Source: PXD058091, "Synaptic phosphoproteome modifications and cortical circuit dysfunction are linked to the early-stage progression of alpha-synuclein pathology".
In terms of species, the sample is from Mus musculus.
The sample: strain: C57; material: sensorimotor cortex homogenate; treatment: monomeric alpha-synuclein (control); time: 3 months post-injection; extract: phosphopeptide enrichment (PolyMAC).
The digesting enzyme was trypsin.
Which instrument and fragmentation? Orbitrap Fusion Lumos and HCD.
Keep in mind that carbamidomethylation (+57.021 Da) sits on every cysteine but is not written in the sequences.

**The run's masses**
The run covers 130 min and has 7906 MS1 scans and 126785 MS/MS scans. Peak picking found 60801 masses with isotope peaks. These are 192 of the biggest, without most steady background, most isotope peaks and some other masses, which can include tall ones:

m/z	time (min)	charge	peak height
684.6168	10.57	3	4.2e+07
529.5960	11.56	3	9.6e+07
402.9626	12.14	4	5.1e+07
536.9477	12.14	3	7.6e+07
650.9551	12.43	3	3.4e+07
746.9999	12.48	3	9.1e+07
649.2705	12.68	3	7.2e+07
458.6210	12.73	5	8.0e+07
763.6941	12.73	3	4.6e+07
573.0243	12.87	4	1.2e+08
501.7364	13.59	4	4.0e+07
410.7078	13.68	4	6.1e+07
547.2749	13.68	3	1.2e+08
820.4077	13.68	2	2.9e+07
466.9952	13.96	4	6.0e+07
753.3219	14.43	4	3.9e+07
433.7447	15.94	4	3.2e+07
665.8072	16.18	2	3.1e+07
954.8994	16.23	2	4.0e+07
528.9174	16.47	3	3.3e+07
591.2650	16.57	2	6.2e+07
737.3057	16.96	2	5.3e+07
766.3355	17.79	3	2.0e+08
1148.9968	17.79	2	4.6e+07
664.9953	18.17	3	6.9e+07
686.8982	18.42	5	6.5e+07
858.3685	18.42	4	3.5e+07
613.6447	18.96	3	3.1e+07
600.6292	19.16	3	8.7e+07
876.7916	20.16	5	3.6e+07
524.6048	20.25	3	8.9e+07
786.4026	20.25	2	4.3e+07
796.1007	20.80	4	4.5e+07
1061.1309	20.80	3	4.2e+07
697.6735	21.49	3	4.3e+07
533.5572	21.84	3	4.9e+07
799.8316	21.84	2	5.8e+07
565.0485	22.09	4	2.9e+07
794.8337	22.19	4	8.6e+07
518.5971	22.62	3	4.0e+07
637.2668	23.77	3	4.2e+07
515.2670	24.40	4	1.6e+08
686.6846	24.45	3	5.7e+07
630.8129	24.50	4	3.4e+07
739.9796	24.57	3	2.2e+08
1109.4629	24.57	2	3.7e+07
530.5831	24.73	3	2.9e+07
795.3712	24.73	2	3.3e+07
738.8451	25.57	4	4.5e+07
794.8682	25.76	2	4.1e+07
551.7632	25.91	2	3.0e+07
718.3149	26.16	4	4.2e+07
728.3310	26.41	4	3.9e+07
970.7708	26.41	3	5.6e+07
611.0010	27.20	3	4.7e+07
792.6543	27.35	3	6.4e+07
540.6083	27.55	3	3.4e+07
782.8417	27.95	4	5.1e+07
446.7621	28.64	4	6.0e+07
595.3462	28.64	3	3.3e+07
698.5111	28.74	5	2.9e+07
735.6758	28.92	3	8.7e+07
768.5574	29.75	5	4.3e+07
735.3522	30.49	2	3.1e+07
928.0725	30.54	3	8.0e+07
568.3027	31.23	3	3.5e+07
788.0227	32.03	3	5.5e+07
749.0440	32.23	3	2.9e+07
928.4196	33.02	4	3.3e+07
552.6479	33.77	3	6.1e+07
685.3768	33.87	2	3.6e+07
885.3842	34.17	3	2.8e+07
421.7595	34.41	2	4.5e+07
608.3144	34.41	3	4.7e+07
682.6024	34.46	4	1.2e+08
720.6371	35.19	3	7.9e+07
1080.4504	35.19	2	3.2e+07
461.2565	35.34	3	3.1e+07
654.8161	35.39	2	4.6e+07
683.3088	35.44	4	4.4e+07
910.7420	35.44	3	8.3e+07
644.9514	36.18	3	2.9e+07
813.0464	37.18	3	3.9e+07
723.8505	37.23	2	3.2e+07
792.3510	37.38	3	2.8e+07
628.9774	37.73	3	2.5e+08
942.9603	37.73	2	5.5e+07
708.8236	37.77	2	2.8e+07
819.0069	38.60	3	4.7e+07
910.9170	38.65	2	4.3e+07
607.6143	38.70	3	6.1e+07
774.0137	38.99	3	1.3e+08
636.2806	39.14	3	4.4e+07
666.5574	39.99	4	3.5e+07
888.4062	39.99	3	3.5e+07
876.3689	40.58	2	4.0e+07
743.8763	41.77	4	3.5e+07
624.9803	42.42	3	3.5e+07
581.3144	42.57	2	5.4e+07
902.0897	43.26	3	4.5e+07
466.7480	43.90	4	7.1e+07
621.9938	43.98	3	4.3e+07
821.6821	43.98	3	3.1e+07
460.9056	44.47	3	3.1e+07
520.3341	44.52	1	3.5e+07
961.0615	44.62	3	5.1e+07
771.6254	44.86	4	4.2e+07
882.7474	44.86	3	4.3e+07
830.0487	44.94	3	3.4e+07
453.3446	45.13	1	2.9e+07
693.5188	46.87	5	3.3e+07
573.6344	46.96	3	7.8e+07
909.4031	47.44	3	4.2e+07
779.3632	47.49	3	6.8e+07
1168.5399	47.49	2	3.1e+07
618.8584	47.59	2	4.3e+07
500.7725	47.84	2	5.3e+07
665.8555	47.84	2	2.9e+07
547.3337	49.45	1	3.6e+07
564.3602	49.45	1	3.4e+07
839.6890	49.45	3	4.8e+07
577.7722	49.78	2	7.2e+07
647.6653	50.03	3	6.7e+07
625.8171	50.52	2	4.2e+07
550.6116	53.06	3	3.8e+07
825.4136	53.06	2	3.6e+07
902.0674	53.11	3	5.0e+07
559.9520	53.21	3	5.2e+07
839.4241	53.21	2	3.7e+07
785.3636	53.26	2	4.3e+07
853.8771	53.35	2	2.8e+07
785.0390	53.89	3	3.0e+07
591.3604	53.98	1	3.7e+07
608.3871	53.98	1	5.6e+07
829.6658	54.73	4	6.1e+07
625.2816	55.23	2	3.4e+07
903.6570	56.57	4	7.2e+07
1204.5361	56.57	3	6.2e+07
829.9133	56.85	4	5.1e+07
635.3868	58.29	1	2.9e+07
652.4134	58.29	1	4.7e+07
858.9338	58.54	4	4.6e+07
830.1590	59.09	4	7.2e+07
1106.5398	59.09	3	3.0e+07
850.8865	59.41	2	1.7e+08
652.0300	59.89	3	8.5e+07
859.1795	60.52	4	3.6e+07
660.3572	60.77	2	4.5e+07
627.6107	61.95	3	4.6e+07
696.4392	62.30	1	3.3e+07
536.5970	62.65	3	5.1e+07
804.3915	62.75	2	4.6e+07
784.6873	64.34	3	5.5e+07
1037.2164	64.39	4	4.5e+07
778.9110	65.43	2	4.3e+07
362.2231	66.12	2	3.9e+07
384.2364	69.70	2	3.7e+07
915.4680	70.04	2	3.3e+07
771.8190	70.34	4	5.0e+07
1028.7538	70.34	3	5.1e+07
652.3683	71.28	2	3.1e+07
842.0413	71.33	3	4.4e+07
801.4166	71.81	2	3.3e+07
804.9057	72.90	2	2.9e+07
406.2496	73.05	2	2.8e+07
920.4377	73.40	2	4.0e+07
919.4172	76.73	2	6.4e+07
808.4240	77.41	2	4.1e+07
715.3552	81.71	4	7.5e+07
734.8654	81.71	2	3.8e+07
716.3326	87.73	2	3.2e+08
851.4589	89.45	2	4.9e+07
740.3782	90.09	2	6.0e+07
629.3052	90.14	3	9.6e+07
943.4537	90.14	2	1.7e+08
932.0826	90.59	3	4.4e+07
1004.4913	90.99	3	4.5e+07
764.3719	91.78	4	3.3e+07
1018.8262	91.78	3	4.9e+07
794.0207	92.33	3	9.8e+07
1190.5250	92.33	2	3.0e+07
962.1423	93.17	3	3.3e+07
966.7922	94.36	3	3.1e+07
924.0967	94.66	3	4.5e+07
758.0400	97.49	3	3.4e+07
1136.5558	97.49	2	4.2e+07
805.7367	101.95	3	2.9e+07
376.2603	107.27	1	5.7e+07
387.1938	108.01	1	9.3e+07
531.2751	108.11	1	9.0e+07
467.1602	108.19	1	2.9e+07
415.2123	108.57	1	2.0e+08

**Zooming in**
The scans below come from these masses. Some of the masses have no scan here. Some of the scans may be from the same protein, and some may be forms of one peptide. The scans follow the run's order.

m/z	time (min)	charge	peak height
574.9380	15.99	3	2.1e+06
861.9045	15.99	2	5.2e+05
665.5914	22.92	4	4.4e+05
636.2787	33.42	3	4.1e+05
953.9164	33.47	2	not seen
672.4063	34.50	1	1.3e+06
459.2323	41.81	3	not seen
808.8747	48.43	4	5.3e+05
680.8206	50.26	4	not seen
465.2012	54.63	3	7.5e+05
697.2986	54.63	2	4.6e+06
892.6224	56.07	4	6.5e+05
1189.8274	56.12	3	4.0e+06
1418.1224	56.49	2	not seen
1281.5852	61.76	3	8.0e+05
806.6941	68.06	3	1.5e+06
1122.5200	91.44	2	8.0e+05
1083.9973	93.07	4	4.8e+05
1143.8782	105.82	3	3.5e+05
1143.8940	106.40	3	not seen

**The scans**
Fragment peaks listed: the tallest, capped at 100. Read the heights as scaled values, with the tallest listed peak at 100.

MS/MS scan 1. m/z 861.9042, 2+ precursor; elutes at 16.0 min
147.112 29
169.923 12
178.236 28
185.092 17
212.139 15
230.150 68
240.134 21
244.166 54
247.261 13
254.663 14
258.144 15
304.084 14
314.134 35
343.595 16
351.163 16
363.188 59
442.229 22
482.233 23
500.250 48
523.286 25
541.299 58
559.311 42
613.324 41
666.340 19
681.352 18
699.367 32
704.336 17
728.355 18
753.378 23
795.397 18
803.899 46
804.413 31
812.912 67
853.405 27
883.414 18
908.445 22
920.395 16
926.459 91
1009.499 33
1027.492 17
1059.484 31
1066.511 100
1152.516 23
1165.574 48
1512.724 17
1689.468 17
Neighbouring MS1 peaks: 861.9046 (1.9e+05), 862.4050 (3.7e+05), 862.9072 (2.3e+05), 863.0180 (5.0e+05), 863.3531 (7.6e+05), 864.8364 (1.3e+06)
What each peak is: y1 +K at 147.112, y3 +SE at 363.188, y4 +H at 500.250, y5 +I at 613.324, y6 +D at 728.355, y8 +PT at 926.459, b5 at 559.311, y2-18 at 258.144, y4-18 at 482.233, y8-18 at 908.445, y9-98 at 1009.499, y10-98 at 1066.511, y11-98 at 1165.574, b3-18 at 314.134, b4-18 at 442.229, b5-18 at 541.299, b7-98 at 699.367, precursor-98^2 at 812.912, internal TK-18 at 212.139, internal TK at 230.150
Ranked matches: {"ETTKVGT[Phospho]PTDIHSEK": "near certain"}

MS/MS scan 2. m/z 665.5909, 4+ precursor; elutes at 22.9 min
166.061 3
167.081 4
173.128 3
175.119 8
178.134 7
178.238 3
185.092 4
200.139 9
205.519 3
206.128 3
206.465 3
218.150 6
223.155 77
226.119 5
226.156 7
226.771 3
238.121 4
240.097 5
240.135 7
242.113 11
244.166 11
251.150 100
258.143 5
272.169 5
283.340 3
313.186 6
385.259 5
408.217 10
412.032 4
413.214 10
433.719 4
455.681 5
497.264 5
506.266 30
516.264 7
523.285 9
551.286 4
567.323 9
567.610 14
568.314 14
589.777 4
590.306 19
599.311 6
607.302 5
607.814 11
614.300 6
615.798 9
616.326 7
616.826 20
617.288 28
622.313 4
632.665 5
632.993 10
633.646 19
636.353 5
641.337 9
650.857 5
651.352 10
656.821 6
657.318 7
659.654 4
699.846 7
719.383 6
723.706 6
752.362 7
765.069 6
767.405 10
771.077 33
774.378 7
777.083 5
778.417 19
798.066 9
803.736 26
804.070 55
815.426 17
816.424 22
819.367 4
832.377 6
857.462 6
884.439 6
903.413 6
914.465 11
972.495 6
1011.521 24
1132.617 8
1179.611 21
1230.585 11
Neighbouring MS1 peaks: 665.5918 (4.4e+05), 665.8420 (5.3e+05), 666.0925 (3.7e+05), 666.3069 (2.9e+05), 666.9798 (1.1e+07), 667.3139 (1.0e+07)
What each peak is: y3 +HEK at 413.214, y9 at 914.465, y10 +P at 1011.521, y10^2 at 506.266, y12 +PA at 1179.611, y12^2 at 590.306, y15^2 +PEK at 767.405, y23^3 at 803.736, b2 +HL at 251.150, y2-18 at 258.143, y10-18^2 at 497.264, a2 at 223.155, internal APG at 226.119, internal PGS at 242.113, internal PEKPA at 523.285, y23^3 iso1 at 804.070
Ranked matches: {"HLPGS[Phospho]PSIRTPEKPAPGSATGKHEK": "likely", "HLPGSPSIRT[Phospho]PEKPAPGSATGKHEK": "long shot", "HLPGSPS[Phospho]IRTPEKPAPGSATGKHEK": "long shot"}
The site of the modification is ambiguous.

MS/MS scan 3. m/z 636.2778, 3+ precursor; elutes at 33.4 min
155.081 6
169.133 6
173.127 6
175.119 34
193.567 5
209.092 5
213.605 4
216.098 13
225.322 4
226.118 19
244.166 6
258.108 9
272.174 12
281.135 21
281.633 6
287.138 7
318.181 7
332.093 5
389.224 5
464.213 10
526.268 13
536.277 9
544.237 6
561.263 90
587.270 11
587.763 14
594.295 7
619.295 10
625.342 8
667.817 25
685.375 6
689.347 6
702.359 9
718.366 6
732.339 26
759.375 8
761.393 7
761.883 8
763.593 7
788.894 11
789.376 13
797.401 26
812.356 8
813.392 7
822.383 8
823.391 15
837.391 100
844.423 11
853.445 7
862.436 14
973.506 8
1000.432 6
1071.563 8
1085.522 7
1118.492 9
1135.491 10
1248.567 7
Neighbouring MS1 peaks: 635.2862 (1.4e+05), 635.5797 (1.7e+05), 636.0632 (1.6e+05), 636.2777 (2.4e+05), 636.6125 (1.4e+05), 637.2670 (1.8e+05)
What each peak is: y1 +R at 175.119, y4 +SSD at 464.213, y5 +P at 561.263, y5^2 at 281.135, y13^2 at 667.817, y14^2 +E at 732.339, y5-17 at 544.237, y8-18 at 844.423, y16-98^2 at 823.391, b11-98 at 1135.491
Ranked matches: {"YS[Phospho]LEGGRSDSTIPSSDR": "near certain"}

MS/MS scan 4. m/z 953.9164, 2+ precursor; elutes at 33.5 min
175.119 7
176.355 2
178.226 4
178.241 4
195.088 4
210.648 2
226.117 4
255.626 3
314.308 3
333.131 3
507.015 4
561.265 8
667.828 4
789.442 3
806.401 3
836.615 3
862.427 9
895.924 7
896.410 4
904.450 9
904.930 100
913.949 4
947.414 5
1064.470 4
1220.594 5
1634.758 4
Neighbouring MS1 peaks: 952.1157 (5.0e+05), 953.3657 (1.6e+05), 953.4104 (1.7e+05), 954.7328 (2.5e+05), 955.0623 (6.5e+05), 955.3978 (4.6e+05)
The same neutral mass as scan 3, at another charge and at about the same time. Shared peaks include that scan's y1, y5 and y13^2.
What each peak is: y1 +R at 175.119, y5 at 561.265, y8 +STI at 862.427, y10 +SD at 1064.470, y11 +R at 1220.594, y13^2 +GG at 667.828, b9-98 at 947.414, b16-98 at 1634.758, precursor-98^2 at 904.930
Ranked matches: {"YS[Phospho]LEGGRSDSTIPSSDR": "very likely"}

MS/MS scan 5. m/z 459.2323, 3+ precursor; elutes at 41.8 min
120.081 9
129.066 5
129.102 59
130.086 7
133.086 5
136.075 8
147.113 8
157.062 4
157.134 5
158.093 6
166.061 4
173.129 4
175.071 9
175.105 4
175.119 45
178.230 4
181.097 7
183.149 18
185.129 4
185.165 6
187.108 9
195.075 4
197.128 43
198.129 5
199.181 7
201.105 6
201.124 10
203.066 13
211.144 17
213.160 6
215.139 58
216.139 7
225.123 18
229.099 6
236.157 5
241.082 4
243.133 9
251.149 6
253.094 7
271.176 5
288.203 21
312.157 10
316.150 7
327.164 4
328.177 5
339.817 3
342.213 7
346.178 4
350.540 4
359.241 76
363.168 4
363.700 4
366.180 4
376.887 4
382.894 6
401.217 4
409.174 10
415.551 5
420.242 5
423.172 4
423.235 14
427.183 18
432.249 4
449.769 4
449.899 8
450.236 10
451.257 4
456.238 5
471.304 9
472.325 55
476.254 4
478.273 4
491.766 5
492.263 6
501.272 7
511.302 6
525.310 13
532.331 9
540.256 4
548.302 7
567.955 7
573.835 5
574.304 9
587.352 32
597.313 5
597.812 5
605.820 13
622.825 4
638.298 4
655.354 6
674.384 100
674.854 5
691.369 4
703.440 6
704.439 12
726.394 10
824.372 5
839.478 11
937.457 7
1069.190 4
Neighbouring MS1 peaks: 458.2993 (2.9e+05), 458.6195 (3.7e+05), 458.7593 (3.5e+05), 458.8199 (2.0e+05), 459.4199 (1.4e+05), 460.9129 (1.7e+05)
What each peak is: y1 +R at 175.119, y4 +PKA at 471.304, y4^2 at 236.157, y5 +S[Phospho] at 638.298, y7 +AD at 824.372, y8 +I at 937.457, y10^2 +PL at 574.304, y11^2 +P at 622.825, y11^3 at 415.551, b2 +MP at 229.099, y1-17 at 158.093, y6-98 at 655.354, y6-98^2 at 328.177, y7-98 at 726.394, y7-98^2 at 363.700, y8-98 at 839.478, y8-98^2 at 420.242, y10-98^2 at 525.310, y11-98^2 at 573.835, a2 at 201.105
Ranked matches: {"MPPLIADS[Phospho]PKAR": "very likely"}
Probable co-eluting peptide: ELSDIALR (2+), giving b2 at 243.133, y2 at 288.203, y3 at 359.241, y4 at 472.325, y5 at 587.352, y6 at 674.384

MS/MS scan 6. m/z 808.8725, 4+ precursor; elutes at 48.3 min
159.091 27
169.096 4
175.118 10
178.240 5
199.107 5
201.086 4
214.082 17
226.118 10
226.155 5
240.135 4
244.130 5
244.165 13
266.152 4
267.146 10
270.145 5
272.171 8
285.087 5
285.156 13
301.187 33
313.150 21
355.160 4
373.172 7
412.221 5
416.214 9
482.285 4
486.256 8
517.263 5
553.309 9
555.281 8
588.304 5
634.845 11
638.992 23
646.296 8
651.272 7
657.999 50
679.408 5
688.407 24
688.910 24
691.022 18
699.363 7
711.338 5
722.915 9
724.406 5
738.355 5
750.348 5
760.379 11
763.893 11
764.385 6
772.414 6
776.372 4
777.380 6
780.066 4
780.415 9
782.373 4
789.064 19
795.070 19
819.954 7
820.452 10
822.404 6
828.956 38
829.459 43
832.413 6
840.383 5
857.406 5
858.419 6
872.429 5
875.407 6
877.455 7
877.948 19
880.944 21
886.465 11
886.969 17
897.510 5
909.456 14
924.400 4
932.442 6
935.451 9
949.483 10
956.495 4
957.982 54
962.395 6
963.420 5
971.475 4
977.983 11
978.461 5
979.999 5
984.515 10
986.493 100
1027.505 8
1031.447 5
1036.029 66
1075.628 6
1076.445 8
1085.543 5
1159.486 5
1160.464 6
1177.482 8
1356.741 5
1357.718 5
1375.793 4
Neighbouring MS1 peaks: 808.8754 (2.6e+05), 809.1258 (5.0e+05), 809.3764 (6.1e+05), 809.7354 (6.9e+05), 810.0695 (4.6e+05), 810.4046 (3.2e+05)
What each peak is: y2 +PK at 244.165, y3 +G at 301.187, y4 +N[Deamidated] at 416.214, y16^2 at 877.948, y17^2 +D at 935.451, b2 +DK at 244.130, b3 +E at 373.172, b4 +L at 486.256, b5 +C at 646.296, b9 at 962.395, b10 +N at 1076.445, b11 +T at 1177.482, y2-18 at 226.155, y13-98^2 at 679.408, y14-98^2 at 722.915, y16-98^2 at 828.956, y17-98^2 at 886.465, b2-18 at 226.118, b3-18 at 355.160, b11-17 at 1160.464, immonium W at 159.091, y16-98^2 iso1 at 829.459, y17-98^2 iso1 at 886.969
Ranked matches: {"DKELCGGSDNTWDPDSPPRKPVIAT[Phospho]N[Deamidated]GPK": "very likely"}

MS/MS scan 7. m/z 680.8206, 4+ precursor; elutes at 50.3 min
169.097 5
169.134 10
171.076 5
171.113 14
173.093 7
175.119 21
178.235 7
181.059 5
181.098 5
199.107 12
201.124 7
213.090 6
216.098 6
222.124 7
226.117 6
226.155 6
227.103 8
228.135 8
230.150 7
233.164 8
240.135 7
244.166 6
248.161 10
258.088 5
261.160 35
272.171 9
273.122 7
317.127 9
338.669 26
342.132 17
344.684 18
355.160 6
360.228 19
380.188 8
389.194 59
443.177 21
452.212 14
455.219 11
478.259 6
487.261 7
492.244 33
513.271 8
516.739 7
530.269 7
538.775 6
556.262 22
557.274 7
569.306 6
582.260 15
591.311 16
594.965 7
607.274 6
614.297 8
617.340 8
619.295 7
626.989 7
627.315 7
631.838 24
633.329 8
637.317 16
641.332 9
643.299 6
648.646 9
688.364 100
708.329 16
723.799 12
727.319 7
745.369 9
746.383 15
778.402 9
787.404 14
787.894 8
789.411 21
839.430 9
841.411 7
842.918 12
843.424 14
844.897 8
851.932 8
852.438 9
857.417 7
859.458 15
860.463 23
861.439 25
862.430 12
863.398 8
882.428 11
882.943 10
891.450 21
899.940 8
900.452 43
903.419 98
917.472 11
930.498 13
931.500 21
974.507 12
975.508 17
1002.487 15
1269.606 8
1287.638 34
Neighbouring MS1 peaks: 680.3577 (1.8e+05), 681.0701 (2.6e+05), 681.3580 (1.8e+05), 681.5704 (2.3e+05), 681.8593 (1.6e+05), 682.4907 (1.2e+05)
What each peak is: y1 +R at 175.119, y4 +TSE at 492.244, y5 +V at 591.311, y6 +P at 688.364, y6^2 at 344.684, y7 +T at 789.411, y8 +Q at 917.472, y11 +PCL at 1287.638, y14^2 +GTK at 787.404, y15^2 +E at 851.932, y16^2 +P at 900.452, b2 +TP at 199.107, b4 +ED at 443.177, b5 +I at 556.262, b6 +S at 643.299, y14-18^2 at 778.402, y15-18^2 at 842.918, y16-18^2 at 891.450, b2-18 at 181.098, a2 at 171.113, internal PED at 342.132, internal PEGTK at 513.271, y15-18^2 iso1 at 843.424, y15^2 iso1 at 852.438
Ranked matches: {"TPEDIST[Phospho]PPEGTKPCLQTPVTSER": "toss-up", "TPEDISTPPEGT[Phospho]KPCLQTPVTSER": "long shot", "TPEDIS[Phospho]TPPEGTKPCLQTPVTSER": "long shot"}
The site of the modification is ambiguous.

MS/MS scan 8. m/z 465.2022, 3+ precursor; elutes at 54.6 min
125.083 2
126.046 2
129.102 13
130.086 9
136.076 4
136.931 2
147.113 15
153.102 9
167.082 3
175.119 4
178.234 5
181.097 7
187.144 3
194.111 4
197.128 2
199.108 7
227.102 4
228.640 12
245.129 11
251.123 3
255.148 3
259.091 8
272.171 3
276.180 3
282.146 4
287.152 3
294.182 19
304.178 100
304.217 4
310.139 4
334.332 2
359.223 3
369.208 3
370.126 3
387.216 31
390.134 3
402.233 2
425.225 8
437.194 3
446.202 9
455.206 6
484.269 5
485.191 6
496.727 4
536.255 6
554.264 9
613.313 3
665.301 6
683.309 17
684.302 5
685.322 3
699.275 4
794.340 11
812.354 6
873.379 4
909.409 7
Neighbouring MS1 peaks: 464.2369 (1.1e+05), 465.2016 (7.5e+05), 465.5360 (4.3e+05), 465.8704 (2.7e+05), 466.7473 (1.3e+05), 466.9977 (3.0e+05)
What each peak is: y1 +K at 147.113, y2 +F at 294.182, y3 +M at 425.225, y4 +E at 554.264, y5 +E at 683.309, y6 +E at 812.354, y7 +P at 909.409, y7^2 at 455.206, b2 +RF at 304.178, b3 +T[Phospho] at 485.191, y1-18 at 129.102, y1-17 at 130.086, y4-18 at 536.255, y5-18 at 665.301, y6-18 at 794.340, y7-18^2 at 446.202, y8-98^2 at 496.727, b2-17 at 287.152, b3-98 at 387.216, b3-98^2 at 194.111, b4-98 at 484.269, b5-98 at 613.313, a2 at 276.180, internal PE-28 at 199.108, internal PE at 227.102, internal EE at 259.091, internal EEM at 390.134
Ranked matches: {"RFT[Phospho]PEEEMFK": "near certain"}

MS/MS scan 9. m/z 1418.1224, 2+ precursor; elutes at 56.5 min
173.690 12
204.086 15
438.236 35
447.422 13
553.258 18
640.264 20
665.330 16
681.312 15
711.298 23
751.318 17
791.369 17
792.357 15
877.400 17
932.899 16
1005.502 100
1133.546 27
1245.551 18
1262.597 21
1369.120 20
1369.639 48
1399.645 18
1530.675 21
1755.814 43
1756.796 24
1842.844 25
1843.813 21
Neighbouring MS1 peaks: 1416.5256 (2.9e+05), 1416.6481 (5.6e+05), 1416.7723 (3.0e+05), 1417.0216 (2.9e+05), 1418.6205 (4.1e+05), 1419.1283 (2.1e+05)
What each peak is: y4 at 438.236, y5 +D at 553.258, y6 +Q at 681.312, y9 +PVQ at 1005.502, y11 +QE at 1262.597, y12 +H at 1399.645, y13 +M at 1530.675, y15 +PQ at 1755.814, y16 +S at 1842.844, y21^2 at 1133.546, y7-18 at 791.369, y7-17 at 792.357, y11-17 at 1245.551, b7-98 at 640.264, b8-98 at 711.298, precursor-98^2 at 1369.120, internal PQMHQE at 751.318
Ranked matches: {"TEGDS[Phospho]PAAALSPQMHQEPVQQDFSGK": "likely", "T[Phospho]EGDSPAAALSPQMHQEPVQQDFSGK": "long shot"}
The site of the modification is ambiguous.

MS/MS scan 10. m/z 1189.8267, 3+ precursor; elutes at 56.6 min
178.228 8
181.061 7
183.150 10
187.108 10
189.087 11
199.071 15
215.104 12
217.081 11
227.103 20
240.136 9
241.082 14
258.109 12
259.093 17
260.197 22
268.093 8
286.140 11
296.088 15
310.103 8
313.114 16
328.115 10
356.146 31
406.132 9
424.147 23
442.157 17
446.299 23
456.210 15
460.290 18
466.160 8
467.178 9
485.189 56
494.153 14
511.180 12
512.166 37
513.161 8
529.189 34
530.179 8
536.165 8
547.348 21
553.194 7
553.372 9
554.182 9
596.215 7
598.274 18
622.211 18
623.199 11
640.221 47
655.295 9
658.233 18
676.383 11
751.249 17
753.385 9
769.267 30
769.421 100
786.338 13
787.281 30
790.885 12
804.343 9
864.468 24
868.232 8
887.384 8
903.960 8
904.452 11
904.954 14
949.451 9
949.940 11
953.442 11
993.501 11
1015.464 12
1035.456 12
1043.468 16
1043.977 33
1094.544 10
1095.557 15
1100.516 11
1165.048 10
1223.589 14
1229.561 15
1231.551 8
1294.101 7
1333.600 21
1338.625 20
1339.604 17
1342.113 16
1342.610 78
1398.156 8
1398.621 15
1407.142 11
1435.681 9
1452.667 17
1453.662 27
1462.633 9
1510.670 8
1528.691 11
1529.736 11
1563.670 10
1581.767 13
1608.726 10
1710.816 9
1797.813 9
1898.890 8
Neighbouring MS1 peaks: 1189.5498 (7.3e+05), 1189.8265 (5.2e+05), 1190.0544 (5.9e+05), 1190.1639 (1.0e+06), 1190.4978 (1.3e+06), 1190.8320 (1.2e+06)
What each peak is: y2 +LK at 260.197, y4 +SV at 446.299, y5 +T at 547.348, y6 +E at 676.383, y8 +ST at 864.468, y9 +E at 993.501, y10 +T at 1094.544, y11 +E at 1223.589, y12 +D at 1338.625, y13 +N at 1452.667, y14^2 +K at 790.885, y17^2 +TSE at 949.451, y19^2 +GM at 1043.468, y24^2 at 1342.113, b2 +ES at 217.081, y24-17^2 at 1333.600, b2-18 at 199.071, b3-18 at 328.115, b5-98 at 530.179, b6-98 at 658.233, b7-98 at 787.281, b7-17 at 868.232, a2 at 189.087, internal EPE at 356.146, internal EPEE at 485.189, internal PEEEI at 598.274, internal PEEEIG at 655.295, y19^2 iso1 at 1043.977, y13 iso1 at 1453.662
Ranked matches: {"ESES[Phospho]DQEPEEEIGMTSEKNDETESTETSVLK": "very likely", "ES[Phospho]ESDQEPEEEIGMTSEKNDETESTETSVLK": "long shot"}
The site of the modification is ambiguous.

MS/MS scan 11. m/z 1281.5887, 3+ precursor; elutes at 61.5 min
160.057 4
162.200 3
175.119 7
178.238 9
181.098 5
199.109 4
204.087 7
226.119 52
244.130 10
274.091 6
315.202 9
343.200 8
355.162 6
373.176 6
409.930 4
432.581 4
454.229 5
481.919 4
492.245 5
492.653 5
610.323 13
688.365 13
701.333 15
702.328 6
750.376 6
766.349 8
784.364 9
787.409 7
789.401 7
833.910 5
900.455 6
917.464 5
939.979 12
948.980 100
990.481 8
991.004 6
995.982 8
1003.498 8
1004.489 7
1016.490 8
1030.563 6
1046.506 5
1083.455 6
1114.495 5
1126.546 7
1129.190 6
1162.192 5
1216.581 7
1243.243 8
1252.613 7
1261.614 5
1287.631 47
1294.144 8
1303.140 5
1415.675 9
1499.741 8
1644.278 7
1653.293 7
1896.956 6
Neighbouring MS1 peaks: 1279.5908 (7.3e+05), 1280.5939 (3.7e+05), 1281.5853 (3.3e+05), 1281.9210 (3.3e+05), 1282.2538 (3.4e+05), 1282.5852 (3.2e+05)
What each peak is: y1 +R at 175.119, y4 +TSE at 492.245, y6 +PV at 688.365, y7 +T at 789.401, y8 +Q at 917.464, y9 +L at 1030.563, y11 +PC at 1287.631, y14^2 +GTK at 787.409, y16^2 +PE at 900.455, y17 +P at 1896.956, y17^2 at 948.980, b3 +ATA at 244.130, b4 +V at 343.200, y3-18 at 373.176, y13-17 at 1499.741, y13-17^2 at 750.376, y17-18^2 at 939.979, y18-98^2 at 990.481, y25-98^2 at 1415.675, b3-18 at 226.119, b11-98 at 1126.546, a4 at 315.202, internal TP-18 at 181.098, internal TP at 199.109, internal PPEGTK at 610.323, internal PDSLCK at 701.333
Ranked matches: {"ATAVPDSLCKT[Phospho]PEDIST[Phospho]PPEGTKPCLQTPVTSER": "toss-up", "ATAVPDSLCKT[Phospho]PEDIS[Phospho]TPPEGTKPCLQTPVTSER": "long shot", "ATAVPDSLCKTPEDIS[Phospho]T[Phospho]PPEGTKPCLQTPVTSER": "long shot"}
The site of the modification is ambiguous.

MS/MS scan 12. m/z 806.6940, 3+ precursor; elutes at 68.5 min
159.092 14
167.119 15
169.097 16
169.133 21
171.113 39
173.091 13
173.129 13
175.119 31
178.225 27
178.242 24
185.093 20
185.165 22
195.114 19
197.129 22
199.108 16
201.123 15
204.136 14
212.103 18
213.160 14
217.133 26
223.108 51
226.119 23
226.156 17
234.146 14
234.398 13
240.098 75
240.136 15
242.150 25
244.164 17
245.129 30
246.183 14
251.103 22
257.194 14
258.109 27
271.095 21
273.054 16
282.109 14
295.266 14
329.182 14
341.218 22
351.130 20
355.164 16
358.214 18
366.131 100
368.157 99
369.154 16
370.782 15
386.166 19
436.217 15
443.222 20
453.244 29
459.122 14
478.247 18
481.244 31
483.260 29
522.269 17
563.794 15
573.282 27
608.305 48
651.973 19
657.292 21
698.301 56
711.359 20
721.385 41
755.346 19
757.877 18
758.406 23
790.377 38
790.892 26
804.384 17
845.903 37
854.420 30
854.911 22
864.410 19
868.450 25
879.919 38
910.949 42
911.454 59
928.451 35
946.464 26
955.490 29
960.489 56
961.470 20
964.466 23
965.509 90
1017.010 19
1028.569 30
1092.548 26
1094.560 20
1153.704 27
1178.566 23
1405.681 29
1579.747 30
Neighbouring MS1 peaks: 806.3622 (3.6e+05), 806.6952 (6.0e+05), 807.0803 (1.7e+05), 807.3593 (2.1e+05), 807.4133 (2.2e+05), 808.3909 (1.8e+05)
What each peak is: y2 +GK at 204.136, y5 +FQE at 608.305, y6 +L at 721.385, y7 +F at 868.450, y8 +P at 965.509, y8^2 at 483.260, b2 +TP at 199.108, y4-18 at 443.222, y12-18 at 1405.681, b7-98 at 698.301, a2 at 171.113
Ranked matches: {"TPTEEGT[Phospho]PTSEQNPFLFQEGK picked at isotope +1": "toss-up", "TPTEEGTPTS[Phospho]EQNPFLFQEGK picked at isotope +1": "long shot", "TPT[Phospho]EEGTPTSEQNPFLFQEGK picked at isotope +1": "long shot", "T[Phospho]PTEEGTPTSEQNPFLFQEGK picked at isotope +1": "long shot"}
The site of the modification is ambiguous.

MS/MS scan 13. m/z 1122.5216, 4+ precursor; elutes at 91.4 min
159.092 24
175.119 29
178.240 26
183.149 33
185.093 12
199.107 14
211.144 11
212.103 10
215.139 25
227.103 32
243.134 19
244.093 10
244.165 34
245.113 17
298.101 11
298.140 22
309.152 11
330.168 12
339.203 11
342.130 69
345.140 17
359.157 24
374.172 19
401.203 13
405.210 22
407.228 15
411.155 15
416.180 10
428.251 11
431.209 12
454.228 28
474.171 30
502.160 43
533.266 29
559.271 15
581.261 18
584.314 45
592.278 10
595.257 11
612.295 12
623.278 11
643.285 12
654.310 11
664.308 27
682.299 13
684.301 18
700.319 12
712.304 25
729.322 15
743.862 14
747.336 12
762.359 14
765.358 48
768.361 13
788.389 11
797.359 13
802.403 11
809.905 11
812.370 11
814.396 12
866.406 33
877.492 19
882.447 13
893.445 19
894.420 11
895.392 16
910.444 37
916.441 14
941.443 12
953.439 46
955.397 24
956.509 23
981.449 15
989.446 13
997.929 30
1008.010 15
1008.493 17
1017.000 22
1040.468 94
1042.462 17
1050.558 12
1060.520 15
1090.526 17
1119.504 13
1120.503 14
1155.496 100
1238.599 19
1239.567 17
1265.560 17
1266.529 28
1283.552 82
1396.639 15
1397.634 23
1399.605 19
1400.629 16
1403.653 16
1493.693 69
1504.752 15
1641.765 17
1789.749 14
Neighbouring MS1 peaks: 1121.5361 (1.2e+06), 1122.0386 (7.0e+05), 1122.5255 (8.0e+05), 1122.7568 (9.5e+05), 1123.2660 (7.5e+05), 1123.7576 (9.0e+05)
What each peak is: y1 +R at 175.119, y3 +TE at 405.210, y4 +Q at 533.266, y5 +M at 664.308, y6 +T at 765.358, y7 +T at 866.406, y8 +S at 953.439, y9 +S at 1040.468, y10 +D at 1155.496, y11 +Q at 1283.552, y12 +I at 1396.639, y13 +P at 1493.693, y17^2 at 997.929, b2 +EI at 243.134, b4 +AS at 401.203, b19^2 at 1017.000, y11-17 at 1266.529, b7-98 at 654.310, b14-18^2 at 743.862, b19-17^2 at 1008.493, a2 at 215.139, internal PI-28 at 183.149, internal SP at 185.093, internal PE-28 at 199.107, internal PI at 211.144, internal PE at 227.103, internal DQ at 244.093, internal EVT at 330.168, internal PIQ at 339.203, internal PED at 342.130, internal TDQ at 345.140, internal QTE at 359.157, internal TDQA at 416.180, internal PIQD at 454.228, internal PEDC at 502.160, y12 iso1 at 1397.634
Ranked matches: {"EIASPSS[Phospho]PVKVEVTITDQALESMPEDCPIQDSSTTMQTER": "toss-up", "EIASPS[Phospho]SPVKVEVTITDQALESMPEDCPIQDSSTTMQTER": "long shot", "EIAS[Phospho]PSSPVKVEVTITDQALESMPEDCPIQDSSTTMQTER": "long shot"}
The site of the modification is ambiguous.

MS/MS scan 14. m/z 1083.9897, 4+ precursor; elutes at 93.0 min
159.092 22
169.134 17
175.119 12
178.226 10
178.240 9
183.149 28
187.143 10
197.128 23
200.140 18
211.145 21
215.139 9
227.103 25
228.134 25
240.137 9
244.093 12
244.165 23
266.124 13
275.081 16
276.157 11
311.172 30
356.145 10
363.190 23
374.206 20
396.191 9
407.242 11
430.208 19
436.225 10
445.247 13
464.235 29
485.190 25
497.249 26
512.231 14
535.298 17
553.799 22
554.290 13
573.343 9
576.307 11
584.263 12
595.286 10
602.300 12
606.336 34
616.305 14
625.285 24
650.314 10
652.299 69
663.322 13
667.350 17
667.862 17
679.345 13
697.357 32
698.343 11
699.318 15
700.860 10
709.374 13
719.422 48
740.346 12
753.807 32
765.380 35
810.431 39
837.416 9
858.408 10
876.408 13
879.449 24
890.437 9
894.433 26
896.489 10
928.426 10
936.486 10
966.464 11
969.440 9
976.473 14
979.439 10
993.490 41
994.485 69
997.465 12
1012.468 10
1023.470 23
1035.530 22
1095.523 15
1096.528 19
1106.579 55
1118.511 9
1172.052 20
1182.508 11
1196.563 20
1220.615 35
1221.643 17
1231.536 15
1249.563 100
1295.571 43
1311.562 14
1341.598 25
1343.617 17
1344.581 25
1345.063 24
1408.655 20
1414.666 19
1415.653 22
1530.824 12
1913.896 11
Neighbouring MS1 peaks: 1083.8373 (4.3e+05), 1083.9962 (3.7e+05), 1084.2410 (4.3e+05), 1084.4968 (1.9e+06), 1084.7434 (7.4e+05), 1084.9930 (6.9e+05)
What each peak is: y2 +EK at 276.157, y3 +S at 363.190, y4 +T at 464.235, y5 +M at 595.286, y6 +G at 652.299, y7 +I at 765.380, y8 +E at 894.433, y9 +E at 1023.470, y9^2 at 512.231, y11 +PE at 1249.563, y11^2 at 625.285, b4 at 407.242, b5 +Q at 535.298, b6 +A at 606.336, b7 +I at 719.422, b8 +C at 879.449, b9 +N at 993.490, b9^2 at 497.249, b10 +L at 1106.579, b10^2 at 553.799, b11 +N at 1220.615, b12^2 +I at 667.350, y8-18 at 876.408, y11-18 at 1231.536, y23-98^2 at 1344.581, b9-17 at 976.473, b11-17^2 at 602.300, b13-17^2 at 709.374, b14-17 at 1530.824, internal EPE at 356.145, internal PIY at 374.206, internal PIYA at 445.247, internal EPEE at 485.190, internal PIYAK at 573.343
Ranked matches: {"GLVHQAICNLNITLPIYAKES[Phospho]ES[Phospho]DQEPEEEIGMTSEK": "long shot", "GLVHQAICNLNIT[Phospho]LPIYAKES[Phospho]ESDQEPEEEIGMTSEK": "long shot", "GLVHQAICNLNIT[Phospho]LPIYAKESES[Phospho]DQEPEEEIGMTSEK": "long shot", "GLVHQAICNLNITLPIY[Phospho]AKES[Phospho]ESDQEPEEEIGMTSEK": "long shot"}
The site of the modification is ambiguous.

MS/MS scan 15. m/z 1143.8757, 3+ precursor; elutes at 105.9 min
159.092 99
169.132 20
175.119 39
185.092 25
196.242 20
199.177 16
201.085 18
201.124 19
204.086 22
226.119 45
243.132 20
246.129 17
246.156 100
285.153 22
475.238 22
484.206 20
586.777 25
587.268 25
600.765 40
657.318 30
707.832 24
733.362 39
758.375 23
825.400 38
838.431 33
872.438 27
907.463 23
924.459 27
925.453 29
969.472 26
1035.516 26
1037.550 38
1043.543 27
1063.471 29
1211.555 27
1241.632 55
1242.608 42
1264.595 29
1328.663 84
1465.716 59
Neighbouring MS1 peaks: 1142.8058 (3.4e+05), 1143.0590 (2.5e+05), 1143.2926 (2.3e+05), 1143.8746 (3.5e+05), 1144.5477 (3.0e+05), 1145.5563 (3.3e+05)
What each peak is: y1 +R at 175.119, y2 +A at 246.156, y7 at 825.400, y8 +V at 924.459, y9 +L at 1037.550, y11 +GF at 1241.632, y12 +S at 1328.663, y13 +H at 1465.716, y13^2 at 733.362, y15^2 +PI at 838.431, b2 +LS at 201.124, b11-18 at 1211.555, internal NVA at 285.153, immonium W at 159.092
Ranked matches: {"LSWGTENLDNVALSSS[Phospho]PIHSGFLVSFMVDAR": "long shot", "LSWGTENLDNVALS[Phospho]SSPIHSGFLVSFMVDAR": "long shot", "LSWGT[Phospho]ENLDNVALSSSPIHSGFLVSFMVDAR": "long shot", "LSWGTENLDNVALSS[Phospho]SPIHSGFLVSFMVDAR": "long shot"}
The site of the modification is ambiguous.

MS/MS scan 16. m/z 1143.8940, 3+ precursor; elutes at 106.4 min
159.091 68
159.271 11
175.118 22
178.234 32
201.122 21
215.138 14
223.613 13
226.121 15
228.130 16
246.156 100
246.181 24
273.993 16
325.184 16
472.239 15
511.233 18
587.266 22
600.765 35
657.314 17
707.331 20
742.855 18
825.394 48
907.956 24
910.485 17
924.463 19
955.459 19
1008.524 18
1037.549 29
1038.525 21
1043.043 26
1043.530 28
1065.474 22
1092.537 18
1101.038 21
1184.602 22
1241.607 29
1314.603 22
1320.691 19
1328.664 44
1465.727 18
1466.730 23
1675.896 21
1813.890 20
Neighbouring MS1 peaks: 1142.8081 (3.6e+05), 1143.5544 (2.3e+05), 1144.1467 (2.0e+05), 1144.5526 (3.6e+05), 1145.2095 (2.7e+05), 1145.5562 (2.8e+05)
What each peak is: y1 +R at 175.118, y2 +A at 246.156, y7 at 825.394, y8 +V at 924.463, y9 +L at 1037.549, y10 +F at 1184.602, y12 +SG at 1328.664, y13 +H at 1465.727, y20^2 at 1101.038, b2 +LS at 201.122, immonium W at 159.091, y13 iso1 at 1466.730
Ranked matches: {"LSWGTENLDNVALSSS[Phospho]PIHSGFLVSFMVDAR": "toss-up", "LSWGTENLDNVALSS[Phospho]SPIHSGFLVSFMVDAR": "long shot", "LSWGTENLDNVALS[Phospho]SSPIHSGFLVSFMVDAR": "long shot"}
The site of the modification is ambiguous.

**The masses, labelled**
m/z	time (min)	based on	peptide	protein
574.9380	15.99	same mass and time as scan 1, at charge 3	ETTKVGT[Phospho]PTDIHSEK	Ank2
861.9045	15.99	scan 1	ETTKVGT[Phospho]PTDIHSEK	Ank2
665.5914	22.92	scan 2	HLPGS[Phospho]PSIRTPEKPAPGSATGKHEK (site uncertain)	Ank2
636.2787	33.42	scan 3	YS[Phospho]LEGGRSDSTIPSSDR	a variant or close relative of Ank2
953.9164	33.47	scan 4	YS[Phospho]LEGGRSDSTIPSSDR	a variant or close relative of Ank2
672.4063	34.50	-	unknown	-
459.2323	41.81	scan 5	MPPLIADS[Phospho]PKAR	Prkaa2
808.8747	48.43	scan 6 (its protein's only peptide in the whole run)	DKELCGGSDNTWDPDSPPRKPVIAT[Phospho]N[Deamidated]GPK	Ankrd34b (rests on one peptide)
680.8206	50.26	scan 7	TPEDIST[Phospho]PPEGTKPCLQTPVTSER (site uncertain)	Ank2
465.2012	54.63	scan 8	RFT[Phospho]PEEEMFK	Ank2
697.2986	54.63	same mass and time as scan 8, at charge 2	RFT[Phospho]PEEEMFK	Ank2
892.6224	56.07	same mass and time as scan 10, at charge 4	ESES[Phospho]DQEPEEEIGMTSEKNDETESTETSVLK (site uncertain)	Ank2
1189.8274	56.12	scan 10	ESES[Phospho]DQEPEEEIGMTSEKNDETESTETSVLK (site uncertain)	Ank2
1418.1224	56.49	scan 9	TEGDS[Phospho]PAAALSPQMHQEPVQQDFSGK (site uncertain)	Ank2
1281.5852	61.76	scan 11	ATAVPDSLCKT[Phospho]PEDIST[Phospho]PPEGTKPCLQTPVTSER (uncertain)	Ank2, if the peptide is right
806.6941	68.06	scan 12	TPTEEGT[Phospho]PTSEQNPFLFQEGK picked at isotope +1 (site uncertain)	Ank2
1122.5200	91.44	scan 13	EIASPSS[Phospho]PVKVEVTITDQALESMPEDCPIQDSSTTMQTER (site uncertain)	Ank2
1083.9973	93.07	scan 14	GLVHQAICNLNITLPIYAKES[Phospho]ES[Phospho]DQEPEEEIGMTSEK (only a guess)	Ank2, if the peptide is right
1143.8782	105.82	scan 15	LSWGTENLDNVALSSS[Phospho]PIHSGFLVSFMVDAR (only a guess)	Ank2, if the peptide is right
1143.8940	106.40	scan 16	LSWGTENLDNVALSSS[Phospho]PIHSGFLVSFMVDAR (site uncertain)	Ank2

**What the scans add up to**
- Scans 1, 2, 3, 4, 7, 8, 9, 10, 12, 13 and 16: 10 peptides of Ankyrin-2 (Ank2, Q8C8R3) or of its close relatives. Scans 11, 14 and 15 may belong here too.